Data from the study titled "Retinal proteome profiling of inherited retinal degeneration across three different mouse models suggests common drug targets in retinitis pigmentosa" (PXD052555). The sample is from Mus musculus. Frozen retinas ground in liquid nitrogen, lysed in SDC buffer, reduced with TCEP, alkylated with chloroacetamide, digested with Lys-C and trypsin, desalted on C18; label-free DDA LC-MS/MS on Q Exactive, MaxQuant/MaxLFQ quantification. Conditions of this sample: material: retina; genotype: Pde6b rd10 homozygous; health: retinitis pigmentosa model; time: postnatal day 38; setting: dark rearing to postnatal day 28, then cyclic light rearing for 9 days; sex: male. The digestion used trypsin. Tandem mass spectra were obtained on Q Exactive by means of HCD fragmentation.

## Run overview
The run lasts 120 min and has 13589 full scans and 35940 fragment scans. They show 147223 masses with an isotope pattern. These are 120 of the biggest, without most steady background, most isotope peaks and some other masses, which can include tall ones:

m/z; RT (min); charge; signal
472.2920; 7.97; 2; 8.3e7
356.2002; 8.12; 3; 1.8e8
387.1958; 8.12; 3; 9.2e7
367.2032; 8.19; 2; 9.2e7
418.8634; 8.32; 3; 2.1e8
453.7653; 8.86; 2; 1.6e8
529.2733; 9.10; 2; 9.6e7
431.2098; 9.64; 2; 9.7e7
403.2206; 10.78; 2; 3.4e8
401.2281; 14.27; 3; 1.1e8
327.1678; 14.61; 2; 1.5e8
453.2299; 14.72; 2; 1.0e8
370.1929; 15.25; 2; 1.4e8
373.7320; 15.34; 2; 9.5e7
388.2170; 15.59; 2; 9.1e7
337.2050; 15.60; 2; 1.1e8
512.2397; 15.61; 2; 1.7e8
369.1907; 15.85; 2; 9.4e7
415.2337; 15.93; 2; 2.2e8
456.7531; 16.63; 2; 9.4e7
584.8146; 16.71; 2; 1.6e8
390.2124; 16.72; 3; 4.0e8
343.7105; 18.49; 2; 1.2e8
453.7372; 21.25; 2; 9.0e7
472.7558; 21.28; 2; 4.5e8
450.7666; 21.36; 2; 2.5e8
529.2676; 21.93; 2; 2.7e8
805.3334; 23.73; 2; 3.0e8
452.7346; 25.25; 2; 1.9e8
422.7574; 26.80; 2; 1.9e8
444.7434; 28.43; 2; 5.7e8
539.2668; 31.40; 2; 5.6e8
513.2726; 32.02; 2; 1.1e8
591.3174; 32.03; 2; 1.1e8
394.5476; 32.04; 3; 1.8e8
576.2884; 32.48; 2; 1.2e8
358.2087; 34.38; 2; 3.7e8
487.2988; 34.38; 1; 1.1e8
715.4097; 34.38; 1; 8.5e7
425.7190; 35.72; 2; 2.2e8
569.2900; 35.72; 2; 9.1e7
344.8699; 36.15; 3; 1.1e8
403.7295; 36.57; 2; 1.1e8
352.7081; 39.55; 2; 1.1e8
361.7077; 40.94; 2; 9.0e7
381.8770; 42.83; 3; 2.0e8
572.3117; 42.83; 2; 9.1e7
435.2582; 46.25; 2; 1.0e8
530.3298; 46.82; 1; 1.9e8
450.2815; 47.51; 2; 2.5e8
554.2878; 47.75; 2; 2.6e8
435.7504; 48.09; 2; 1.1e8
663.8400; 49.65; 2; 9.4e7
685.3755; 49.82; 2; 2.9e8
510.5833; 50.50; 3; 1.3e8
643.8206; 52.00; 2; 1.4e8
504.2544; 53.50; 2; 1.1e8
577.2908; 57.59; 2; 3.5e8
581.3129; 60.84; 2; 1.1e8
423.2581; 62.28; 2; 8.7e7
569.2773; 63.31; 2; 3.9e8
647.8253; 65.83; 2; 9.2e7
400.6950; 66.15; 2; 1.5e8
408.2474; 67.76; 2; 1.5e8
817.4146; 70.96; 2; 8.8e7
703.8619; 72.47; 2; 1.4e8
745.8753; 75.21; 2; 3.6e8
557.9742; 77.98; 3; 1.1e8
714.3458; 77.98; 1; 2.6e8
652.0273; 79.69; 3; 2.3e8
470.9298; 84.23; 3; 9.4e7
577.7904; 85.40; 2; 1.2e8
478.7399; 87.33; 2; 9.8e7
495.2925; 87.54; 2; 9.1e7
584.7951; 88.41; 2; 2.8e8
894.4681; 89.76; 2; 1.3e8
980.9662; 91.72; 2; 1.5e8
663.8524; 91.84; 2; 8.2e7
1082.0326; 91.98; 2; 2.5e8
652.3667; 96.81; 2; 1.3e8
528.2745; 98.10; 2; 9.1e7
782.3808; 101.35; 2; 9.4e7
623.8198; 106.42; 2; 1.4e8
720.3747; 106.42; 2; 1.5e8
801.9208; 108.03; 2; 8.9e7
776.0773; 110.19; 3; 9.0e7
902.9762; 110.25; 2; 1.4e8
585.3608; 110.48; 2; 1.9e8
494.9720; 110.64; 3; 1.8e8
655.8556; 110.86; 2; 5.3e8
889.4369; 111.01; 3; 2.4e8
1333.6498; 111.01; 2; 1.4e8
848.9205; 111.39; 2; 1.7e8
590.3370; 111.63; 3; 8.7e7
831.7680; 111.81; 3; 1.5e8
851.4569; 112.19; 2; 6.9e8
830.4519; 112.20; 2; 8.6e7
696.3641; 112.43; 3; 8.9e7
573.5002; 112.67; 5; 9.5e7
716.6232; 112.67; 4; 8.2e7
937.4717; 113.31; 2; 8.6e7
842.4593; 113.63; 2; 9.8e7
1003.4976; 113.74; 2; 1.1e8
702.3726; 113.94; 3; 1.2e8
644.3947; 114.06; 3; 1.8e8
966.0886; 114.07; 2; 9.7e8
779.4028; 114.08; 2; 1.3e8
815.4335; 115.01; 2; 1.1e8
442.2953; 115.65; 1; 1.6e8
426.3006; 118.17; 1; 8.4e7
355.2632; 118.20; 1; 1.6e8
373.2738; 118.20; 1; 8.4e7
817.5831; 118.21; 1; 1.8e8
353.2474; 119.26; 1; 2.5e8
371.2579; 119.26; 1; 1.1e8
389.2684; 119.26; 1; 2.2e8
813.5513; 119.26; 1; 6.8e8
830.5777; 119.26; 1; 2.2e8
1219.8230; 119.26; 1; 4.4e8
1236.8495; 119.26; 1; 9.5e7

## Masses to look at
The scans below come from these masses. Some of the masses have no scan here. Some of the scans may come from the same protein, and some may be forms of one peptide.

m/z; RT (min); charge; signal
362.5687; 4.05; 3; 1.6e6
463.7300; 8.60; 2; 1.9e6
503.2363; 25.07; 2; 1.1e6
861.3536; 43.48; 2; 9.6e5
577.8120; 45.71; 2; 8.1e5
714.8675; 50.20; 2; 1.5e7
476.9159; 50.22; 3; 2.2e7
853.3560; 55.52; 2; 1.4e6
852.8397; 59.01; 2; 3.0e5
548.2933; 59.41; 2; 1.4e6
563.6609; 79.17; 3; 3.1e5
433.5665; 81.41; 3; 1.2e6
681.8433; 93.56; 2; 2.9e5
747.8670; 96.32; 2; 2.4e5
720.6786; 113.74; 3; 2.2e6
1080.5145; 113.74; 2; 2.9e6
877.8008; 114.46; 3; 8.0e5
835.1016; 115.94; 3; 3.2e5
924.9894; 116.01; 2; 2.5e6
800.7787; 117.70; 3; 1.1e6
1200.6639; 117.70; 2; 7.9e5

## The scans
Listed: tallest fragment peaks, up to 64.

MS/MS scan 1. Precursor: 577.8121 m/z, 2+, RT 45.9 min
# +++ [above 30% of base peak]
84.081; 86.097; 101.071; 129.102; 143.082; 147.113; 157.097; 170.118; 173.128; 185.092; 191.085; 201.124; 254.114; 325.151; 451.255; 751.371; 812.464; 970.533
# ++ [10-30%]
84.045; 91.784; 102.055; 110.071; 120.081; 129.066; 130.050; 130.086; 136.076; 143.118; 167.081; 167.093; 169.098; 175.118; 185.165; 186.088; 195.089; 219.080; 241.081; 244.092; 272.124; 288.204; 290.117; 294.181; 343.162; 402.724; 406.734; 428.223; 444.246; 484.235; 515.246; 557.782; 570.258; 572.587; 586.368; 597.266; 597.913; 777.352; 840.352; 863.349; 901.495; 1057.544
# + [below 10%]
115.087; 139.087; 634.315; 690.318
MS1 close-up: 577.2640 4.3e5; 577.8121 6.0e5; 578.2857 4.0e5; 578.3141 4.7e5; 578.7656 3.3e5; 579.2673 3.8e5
Ion assignments: 812.464 = y7; 86.097 = L/I immonium; 254.114 = b3-H2O; 970.533 = y9; 185.092 = b2; 157.097 = a2; 101.071 = Q immonium; 325.151 = b4-H2O; 272.124 = b3; 102.055 = E immonium; 406.734 = y7²⁺; 175.118 = y1; 84.045 = E-H2O immonium; 343.162 = b4; 586.368 = y5; 167.081 = b2-H2O
Putative peptide: PSSAPELQAVR (0.99)

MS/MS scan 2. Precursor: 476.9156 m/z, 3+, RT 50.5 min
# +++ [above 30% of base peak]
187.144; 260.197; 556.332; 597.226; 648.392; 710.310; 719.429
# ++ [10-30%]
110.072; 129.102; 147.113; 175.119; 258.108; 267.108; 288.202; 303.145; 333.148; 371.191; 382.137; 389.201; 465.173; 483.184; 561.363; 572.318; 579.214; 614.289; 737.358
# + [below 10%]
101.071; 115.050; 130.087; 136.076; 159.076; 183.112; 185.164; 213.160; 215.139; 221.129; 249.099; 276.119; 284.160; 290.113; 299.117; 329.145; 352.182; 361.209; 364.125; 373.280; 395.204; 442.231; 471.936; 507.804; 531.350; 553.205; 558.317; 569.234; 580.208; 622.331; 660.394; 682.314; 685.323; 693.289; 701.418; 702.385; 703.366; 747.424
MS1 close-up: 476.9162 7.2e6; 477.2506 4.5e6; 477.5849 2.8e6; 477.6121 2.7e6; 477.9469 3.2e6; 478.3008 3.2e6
Ion assignments: 597.226 = b5; 648.392 = y6; 187.144 = y3²⁺; 719.429 = y7; 260.197 = y2; 710.310 = b6; 110.072 = H immonium; 483.184 = b4; 579.214 = b5-H2O; 147.113 = y1; 267.108 = b2; 129.102 = y1-H2O; 465.173 = b4-H2O; 258.108 = SST-H2O internal; 561.363 = y5; 389.201 = SSTI internal; 382.137 = b3; 215.139 = TI internal; 373.280 = y3; 130.087 = y1-NH3; 701.418 = y7-H2O; 276.119 = SST internal; 682.314 = a6; 693.289 = b6-NH3; 299.117 = b5²⁺; 249.099 = b2-H2O; 569.234 = a5; 364.125 = b3-H2O; 159.076 = AS internal; 290.113 = b5-H2O²⁺
Putative peptide: HEDTNLASSTIIK (0.99)

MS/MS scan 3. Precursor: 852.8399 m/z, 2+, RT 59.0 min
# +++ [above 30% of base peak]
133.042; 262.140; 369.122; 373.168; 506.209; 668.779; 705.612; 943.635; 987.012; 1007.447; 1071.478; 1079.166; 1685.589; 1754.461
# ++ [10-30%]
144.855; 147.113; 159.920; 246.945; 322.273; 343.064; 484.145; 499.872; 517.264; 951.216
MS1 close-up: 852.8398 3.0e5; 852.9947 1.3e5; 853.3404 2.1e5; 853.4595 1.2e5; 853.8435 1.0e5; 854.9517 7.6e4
Ion assignments: 369.122 = b3; 506.209 = y4; 668.779 = y12²⁺; 262.140 = y2; 373.168 = y3-H2O; 133.042 = C(cam) immonium; 147.113 = y1
Putative peptide: [-17.0265]-QPC[+57.0215]PSDGDM[+15.9949]VIDEDK (0.90)

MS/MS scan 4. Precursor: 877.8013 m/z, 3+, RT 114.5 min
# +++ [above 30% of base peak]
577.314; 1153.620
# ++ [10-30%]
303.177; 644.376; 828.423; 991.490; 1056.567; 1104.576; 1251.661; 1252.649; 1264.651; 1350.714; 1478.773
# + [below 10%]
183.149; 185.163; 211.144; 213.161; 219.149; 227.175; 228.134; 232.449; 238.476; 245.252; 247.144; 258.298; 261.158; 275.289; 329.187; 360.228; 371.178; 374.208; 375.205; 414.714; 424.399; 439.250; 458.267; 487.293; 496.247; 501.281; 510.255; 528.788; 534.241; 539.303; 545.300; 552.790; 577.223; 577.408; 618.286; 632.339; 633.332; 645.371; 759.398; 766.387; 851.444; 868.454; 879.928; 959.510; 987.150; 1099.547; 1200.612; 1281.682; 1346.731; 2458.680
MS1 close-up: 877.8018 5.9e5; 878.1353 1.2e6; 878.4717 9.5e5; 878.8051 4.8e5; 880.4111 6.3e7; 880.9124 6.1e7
Ion assignments: 1153.620 = y10; 577.314 = y10²⁺; 1104.576 = b9; 1056.567 = y9; 991.490 = b8; 1251.661 = b10; 1478.773 = b12; 1264.651 = y11-NH3; 303.177 = y2; 644.376 = y5; 828.423 = b7; 1350.714 = b11; 219.149 = FV-CO internal; 528.788 = y9²⁺; 959.510 = y8; 552.790 = b9²⁺; 632.339 = y11-H2O²⁺; 496.247 = b8²⁺; 1281.682 = y11; 228.134 = VQ internal; 247.144 = FV internal; 183.149 = PI-CO internal; 618.286 = b5; 375.205 = FVQ internal; 545.300 = y4; 759.398 = y6; 510.255 = PPSLD internal; 534.241 = C[+57.0215]PIY internal; 374.208 = PIY internal; 213.161 = VL internal; 414.714 = b7²⁺; 487.293 = PIYI internal; 360.228 = IFV internal; 261.158 = IF internal; 185.163 = VL-CO internal; 458.267 = b4; 211.144 = PI internal
Putative peptide: KTDLC[+57.0215]PIYIFVQPPSLDVLEQR (0.99)

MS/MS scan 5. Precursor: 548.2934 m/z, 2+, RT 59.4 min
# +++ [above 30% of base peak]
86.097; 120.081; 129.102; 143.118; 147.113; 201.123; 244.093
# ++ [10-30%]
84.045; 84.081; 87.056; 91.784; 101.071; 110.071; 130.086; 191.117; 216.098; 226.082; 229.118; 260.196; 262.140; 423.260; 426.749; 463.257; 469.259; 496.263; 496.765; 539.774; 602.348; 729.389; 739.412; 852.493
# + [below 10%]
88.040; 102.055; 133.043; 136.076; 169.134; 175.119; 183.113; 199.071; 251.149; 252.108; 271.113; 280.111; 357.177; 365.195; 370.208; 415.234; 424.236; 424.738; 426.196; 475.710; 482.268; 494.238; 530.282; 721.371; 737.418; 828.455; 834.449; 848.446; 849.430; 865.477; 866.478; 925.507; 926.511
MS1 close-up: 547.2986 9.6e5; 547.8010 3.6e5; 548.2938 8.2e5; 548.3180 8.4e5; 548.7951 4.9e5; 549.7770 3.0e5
Ion assignments: 201.123 = LD-CO internal; 86.097 = L/I immonium; 147.113 = y1; 129.102 = y1-H2O; 244.093 = b2; 216.098 = a2; 84.081 = K-NH3 immonium; 130.086 = y1-NH3; 739.412 = y6; 262.140 = y2; 110.071 = H immonium; 426.749 = y7²⁺; 84.045 = E-H2O immonium; 226.082 = b2-H2O; 852.493 = y7; 539.774 = precursor-NH3²⁺; 602.348 = y5; 87.056 = a1; 229.118 = LD internal; 102.055 = E immonium; 357.177 = b3; 88.040 = D immonium; 370.208 = y6²⁺; 721.371 = b6; 251.149 = LH internal; 494.238 = b4; 365.195 = LHN internal; 482.268 = y8-H2O²⁺; 834.449 = b7; 252.108 = HN internal
Putative peptide: NELHNLLDK (0.99)

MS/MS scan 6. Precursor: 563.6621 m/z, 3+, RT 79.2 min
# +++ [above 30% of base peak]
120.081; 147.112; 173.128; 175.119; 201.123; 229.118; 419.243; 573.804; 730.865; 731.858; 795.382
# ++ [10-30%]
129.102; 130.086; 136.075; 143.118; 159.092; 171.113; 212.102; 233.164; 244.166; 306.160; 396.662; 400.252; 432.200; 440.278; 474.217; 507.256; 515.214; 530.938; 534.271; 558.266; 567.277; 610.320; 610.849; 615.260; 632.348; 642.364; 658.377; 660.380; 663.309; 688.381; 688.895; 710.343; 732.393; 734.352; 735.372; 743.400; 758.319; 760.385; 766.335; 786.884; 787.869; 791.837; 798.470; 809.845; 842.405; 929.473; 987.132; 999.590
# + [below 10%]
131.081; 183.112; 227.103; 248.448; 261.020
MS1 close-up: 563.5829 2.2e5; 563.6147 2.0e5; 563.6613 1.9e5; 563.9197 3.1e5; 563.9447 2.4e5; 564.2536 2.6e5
Ion assignments: none
Putative peptide: none found

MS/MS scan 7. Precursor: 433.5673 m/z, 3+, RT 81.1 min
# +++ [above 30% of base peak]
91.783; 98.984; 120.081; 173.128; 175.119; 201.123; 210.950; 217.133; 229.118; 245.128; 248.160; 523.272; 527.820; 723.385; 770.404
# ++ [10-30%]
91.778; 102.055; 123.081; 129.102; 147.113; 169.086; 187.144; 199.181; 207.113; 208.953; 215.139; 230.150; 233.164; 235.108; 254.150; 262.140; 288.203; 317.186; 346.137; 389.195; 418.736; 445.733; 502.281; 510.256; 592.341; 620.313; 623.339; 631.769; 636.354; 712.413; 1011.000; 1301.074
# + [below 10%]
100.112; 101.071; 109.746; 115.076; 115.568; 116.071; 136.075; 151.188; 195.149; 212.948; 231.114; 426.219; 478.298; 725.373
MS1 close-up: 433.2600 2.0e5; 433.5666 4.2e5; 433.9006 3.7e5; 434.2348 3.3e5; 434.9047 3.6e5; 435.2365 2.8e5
Ion assignments: 523.272 = y4; 201.123 = a2; 723.385 = y6; 120.081 = F immonium; 175.119 = y1; 229.118 = b2; 102.055 = E immonium; 636.354 = y5; 262.140 = y4²⁺; 418.736 = y7²⁺; 426.219 = y3
Putative peptide: VEFSISLPNHR (0.99)

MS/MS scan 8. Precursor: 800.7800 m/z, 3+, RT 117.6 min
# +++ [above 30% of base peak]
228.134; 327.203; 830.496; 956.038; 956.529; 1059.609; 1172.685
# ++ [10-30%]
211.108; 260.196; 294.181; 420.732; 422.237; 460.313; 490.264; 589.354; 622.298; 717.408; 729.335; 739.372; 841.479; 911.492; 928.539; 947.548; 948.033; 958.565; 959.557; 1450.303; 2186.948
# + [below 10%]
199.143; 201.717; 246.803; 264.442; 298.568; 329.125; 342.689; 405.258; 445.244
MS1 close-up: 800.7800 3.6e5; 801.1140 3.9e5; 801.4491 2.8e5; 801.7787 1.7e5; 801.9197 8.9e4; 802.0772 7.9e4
Ion assignments: 228.134 = b2; 327.203 = b3; 1059.609 = y9; 956.038 = y18²⁺; 1172.685 = y10; 830.496 = y7; 958.565 = y8; 490.264 = b4; 911.492 = b9; 294.181 = PPV internal; 717.408 = y6; 589.354 = y5; 422.237 = PPVGA internal; 260.196 = y2; 211.108 = b2-NH3; 460.313 = y4
Putative peptide: VQVYPPVGAMSVLTQLQESLLK (0.99)

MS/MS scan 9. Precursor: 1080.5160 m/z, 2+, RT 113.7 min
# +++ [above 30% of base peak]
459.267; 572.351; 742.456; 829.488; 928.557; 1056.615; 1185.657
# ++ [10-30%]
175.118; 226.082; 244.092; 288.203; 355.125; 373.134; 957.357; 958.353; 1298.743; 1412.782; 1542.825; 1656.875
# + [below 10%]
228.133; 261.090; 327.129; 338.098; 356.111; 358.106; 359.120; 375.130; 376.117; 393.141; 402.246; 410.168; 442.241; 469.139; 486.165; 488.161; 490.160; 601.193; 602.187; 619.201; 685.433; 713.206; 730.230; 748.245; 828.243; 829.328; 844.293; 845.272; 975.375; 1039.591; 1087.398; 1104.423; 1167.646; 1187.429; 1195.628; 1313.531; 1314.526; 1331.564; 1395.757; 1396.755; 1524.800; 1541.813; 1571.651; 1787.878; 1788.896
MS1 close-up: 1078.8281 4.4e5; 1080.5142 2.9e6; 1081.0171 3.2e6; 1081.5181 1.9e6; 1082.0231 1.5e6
Ion assignments: 829.488 = y8; 459.267 = y4; 1185.657 = y11; 572.351 = y5; 1056.615 = y10; 928.557 = y9; 742.456 = y7; 1412.782 = y13; 1298.743 = y12; 355.125 = b3-H2O; 373.134 = b3; 958.353 = b8-NH3; 244.092 = b2; 957.357 = b8-H2O; 175.118 = y1; 226.082 = b2-H2O; 1542.825 = y14 M+1; 288.203 = y2; 601.193 = b5-H2O; 1541.813 = y14; 975.375 = b8; 376.117 = EMD internal; 685.433 = y6; 1788.896 = y16 M+1; 402.246 = y3; 619.201 = b5; 1039.591 = y10-NH3; 486.165 = b4-H2O; 730.230 = b6-H2O; 359.120 = DEN internal; 1314.526 = b11-H2O M+1; 1167.646 = y11-H2O; 375.130 = NEM internal; 748.245 = b6; 1313.531 = b11-H2O; 1396.755 = y13-NH3 M+1; 442.241 = y4-NH3; 1395.757 = y13-NH3; 1787.878 = y16; 1571.651 = b14-NH3; 1524.800 = y14-NH3; 490.160 = NEMD internal; 1104.423 = b9; 228.133 = NL internal; 261.090 = EM internal; 356.111 = b3-NH3; 358.106 = EMD-H2O internal
Putative peptide: ENEMDENLEQVSGIIGNLR (0.99)

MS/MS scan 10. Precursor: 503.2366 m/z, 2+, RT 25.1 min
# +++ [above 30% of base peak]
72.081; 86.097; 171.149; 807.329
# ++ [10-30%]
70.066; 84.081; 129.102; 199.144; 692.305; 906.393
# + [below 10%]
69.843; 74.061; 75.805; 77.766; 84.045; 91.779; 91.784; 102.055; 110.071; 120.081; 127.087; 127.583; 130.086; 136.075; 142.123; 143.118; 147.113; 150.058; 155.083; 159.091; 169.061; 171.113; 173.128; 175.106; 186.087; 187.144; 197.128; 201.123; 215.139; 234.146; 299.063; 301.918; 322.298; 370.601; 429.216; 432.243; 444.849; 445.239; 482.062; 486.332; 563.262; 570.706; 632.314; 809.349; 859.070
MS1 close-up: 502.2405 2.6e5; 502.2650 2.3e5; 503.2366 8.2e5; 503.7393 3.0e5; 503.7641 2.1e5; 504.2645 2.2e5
Ion assignments: 72.081 = V immonium; 171.149 = a2; 807.329 = y6; 199.144 = b2; 906.393 = y7; 692.305 = y5; 84.045 = E-H2O immonium; 563.262 = y4; 150.058 = y1; 102.055 = E immonium
Putative peptide: VVDEREQM (0.98)

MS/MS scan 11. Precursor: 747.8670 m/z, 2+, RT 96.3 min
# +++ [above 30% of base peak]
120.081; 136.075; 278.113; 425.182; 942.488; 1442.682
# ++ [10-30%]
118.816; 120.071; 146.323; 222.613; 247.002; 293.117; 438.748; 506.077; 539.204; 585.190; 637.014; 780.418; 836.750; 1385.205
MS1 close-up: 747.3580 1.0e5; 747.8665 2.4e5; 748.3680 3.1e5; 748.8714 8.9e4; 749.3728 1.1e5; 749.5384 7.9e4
Ion assignments: 136.075 = Y immonium; 278.113 = b2; 120.081 = F immonium; 425.182 = b3; 942.488 = y7
Putative peptide: YNFQYELVQYK (0.90)

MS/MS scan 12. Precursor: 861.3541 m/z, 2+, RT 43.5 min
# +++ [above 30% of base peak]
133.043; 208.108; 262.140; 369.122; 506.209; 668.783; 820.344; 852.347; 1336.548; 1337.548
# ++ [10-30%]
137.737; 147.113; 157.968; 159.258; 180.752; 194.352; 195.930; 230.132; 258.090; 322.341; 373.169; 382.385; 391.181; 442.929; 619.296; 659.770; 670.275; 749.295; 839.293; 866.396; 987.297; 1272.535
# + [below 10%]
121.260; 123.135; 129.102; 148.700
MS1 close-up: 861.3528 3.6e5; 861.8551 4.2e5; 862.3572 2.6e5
Relative to scan 3, this peptide measures about 17.03 Da heavier. The peaks in common include that scan's y1, y2, y4 and y12²⁺.
Ion assignments: 852.347 = precursor-H2O²⁺; 369.122 = b3-NH3; 506.209 = y4; 668.783 = y12²⁺; 262.140 = y2; 133.043 = C(cam) immonium; 1337.548 = y12 M+1; 208.108 = b2-H2O; 1336.548 = y12; 373.169 = y3-H2O; 391.181 = y3; 839.293 = b8-H2O; 619.296 = y5; 258.090 = PC[+57.0215] internal; 147.113 = y1; 659.770 = y12-H2O²⁺; 129.102 = y1-H2O
Putative peptide: QPC[+57.0215]PSDGDM[+15.9949]VIDEDK (0.90)

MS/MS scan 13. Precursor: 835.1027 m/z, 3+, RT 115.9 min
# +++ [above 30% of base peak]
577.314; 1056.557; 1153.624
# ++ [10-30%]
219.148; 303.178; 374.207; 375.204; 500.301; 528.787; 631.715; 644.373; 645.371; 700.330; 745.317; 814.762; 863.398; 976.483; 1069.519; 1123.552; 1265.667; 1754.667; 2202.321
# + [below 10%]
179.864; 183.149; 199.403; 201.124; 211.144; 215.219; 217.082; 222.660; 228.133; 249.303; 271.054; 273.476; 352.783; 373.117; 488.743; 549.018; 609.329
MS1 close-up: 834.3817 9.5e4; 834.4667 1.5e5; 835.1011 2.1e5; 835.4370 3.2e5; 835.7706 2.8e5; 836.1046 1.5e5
Compared with scan 4, this peptide measures about 128.10 Da lighter. The peaks in common include that scan's y2, y5, y9, y9²⁺, y10 and y10²⁺. Moved by the same mass: scan 4's b7 to 700.330 (b6 here), b8 to 863.398 (b7 here), b9 to 976.483 (b8 here), b10 to 1123.552 (b9 here).
Ion assignments: 1153.624 = y10; 577.314 = y10²⁺; 1056.557 = y9; 976.483 = b8; 863.398 = b7; 1123.552 = b9; 644.373 = y5; 303.178 = y2; 700.330 = b6; 528.787 = y9²⁺; 375.204 = FVQ internal; 374.207 = PIY internal; 609.329 = PPSLDV internal; 183.149 = PI-CO internal; 201.124 = SL internal; 217.082 = b2; 211.144 = PI internal; 228.133 = VQ internal
Putative peptide: TDLC[+57.0215]PIYIFVQPPSLDVLEQR (0.90)

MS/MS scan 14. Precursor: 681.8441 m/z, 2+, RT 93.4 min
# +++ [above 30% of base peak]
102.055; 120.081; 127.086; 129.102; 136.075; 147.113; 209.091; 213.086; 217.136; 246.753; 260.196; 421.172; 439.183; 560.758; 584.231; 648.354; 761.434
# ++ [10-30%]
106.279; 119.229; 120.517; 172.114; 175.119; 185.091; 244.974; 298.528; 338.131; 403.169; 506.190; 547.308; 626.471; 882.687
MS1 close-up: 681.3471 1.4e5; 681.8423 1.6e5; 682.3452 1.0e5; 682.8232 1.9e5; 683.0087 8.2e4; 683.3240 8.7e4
Ion assignments: 761.434 = y7; 136.075 = Y immonium; 648.354 = y6; 129.102 = y1-H2O; 421.172 = b4-H2O; 209.091 = b2; 147.113 = y1; 439.183 = b4; 260.196 = y2; 584.231 = b5-H2O; 102.055 = E immonium; 547.308 = y5; 338.131 = b3
Putative peptide: [-17.0265]-QPETYLTATDLK (0.99)

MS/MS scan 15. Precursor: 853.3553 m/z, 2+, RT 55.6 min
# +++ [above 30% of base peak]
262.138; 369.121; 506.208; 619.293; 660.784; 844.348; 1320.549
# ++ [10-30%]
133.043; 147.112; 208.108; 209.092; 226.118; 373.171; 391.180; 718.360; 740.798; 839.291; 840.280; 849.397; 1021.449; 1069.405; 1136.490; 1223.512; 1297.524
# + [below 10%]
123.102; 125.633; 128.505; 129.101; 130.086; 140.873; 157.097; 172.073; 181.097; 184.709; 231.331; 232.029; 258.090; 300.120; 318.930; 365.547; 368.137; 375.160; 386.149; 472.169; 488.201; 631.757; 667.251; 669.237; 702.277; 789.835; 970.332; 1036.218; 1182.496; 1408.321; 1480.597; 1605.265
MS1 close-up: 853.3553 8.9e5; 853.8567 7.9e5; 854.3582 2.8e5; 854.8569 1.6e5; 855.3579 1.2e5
Against scan 12, this peptide measures about 16.00 Da lighter. Shared peaks include scan 12's y1, y2, y3, y4 and y5. Moved by the same mass, divided by the ion's charge: scan 12's y12 to 1320.549, y12²⁺ to 660.784.
Ion assignments: 844.348 = precursor-H2O²⁺; 506.208 = y4; 369.121 = b3-NH3; 1320.549 = y12; 262.138 = y2; 619.293 = y5; 660.784 = y12²⁺; 1021.449 = y9; 208.108 = b2-H2O; 133.043 = C(cam) immonium; 1297.524 = b12-H2O; 1136.490 = y10; 849.397 = y7; 1223.512 = y11; 840.280 = b8-NH3; 147.112 = y1; 373.171 = y3-H2O; 740.798 = y13²⁺; 391.180 = y3; 718.360 = y6; 1069.405 = b10-H2O; 839.291 = b8-H2O; 209.092 = b2-NH3; 226.118 = b2; 472.169 = PSDGD internal; 1480.597 = y13; 667.251 = b6-H2O; 129.101 = y1-H2O; 970.332 = b9-H2O; 130.086 = y1-NH3; 1182.496 = b11-H2O; 488.201 = y4-H2O; 368.137 = b3-H2O; 300.120 = PSD internal; 258.090 = PC[+57.0215] internal; 386.149 = b3
Putative peptide: QPC[+57.0215]PSDGDMVIDEDK (0.99)

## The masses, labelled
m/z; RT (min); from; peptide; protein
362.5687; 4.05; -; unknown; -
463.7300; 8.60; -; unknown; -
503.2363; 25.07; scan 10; VVDEREQM; Snap25
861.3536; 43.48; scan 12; QPC[+57.0215]PSDGDM[+15.9949]VIDEDK; Psip1
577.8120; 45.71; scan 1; PSSAPELQAVR; Cope
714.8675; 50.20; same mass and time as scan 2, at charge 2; HEDTNLASSTIIK; Sag
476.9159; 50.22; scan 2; HEDTNLASSTIIK; Sag
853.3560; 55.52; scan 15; QPC[+57.0215]PSDGDMVIDEDK; Psip1
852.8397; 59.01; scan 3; [-17.0265]-QPC[+57.0215]PSDGDM[+15.9949]VIDEDK; Psip1
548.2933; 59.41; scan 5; NELHNLLDK; Arl8b (or a close relative)
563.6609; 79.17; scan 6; unknown; -
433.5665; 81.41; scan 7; VEFSISLPNHR; Impg1
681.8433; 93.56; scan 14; [-17.0265]-QPETYLTATDLK; Impg1
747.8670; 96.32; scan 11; YNFQYELVQYK; Uggt1
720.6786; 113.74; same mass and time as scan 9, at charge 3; ENEMDENLEQVSGIIGNLR; Snap25
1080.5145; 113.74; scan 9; ENEMDENLEQVSGIIGNLR; Snap25
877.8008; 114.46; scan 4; KTDLC[+57.0215]PIYIFVQPPSLDVLEQR; Guk1
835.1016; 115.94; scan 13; TDLC[+57.0215]PIYIFVQPPSLDVLEQR; Guk1
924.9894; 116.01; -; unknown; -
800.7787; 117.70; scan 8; VQVYPPVGAMSVLTQLQESLLK; Sag
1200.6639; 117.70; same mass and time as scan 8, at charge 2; VQVYPPVGAMSVLTQLQESLLK; Sag

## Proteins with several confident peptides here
- Scans 2 and 8: 2 peptides of S-arrestin (Sag, P20443). These scans cover residues 89-110 and 302-314 of its 403 residues.
- Scans 4 and 13: 2 peptides of Guanylate kinase (Guk1, Q64520). These scans cover residues 112-133 of its 198 residues.
- Scans 7 and 14: 2 peptides of Interphotoreceptor matrix proteoglycan 1 (Impg1, Q8R1W8). These scans cover residues 239-249 and 347-358 of its 798 residues.
- Scans 9 and 10: 2 peptides of Synaptosomal-associated protein 25 (Snap25, P60879). These scans cover residues 120-127 and 143-161 of its 206 residues.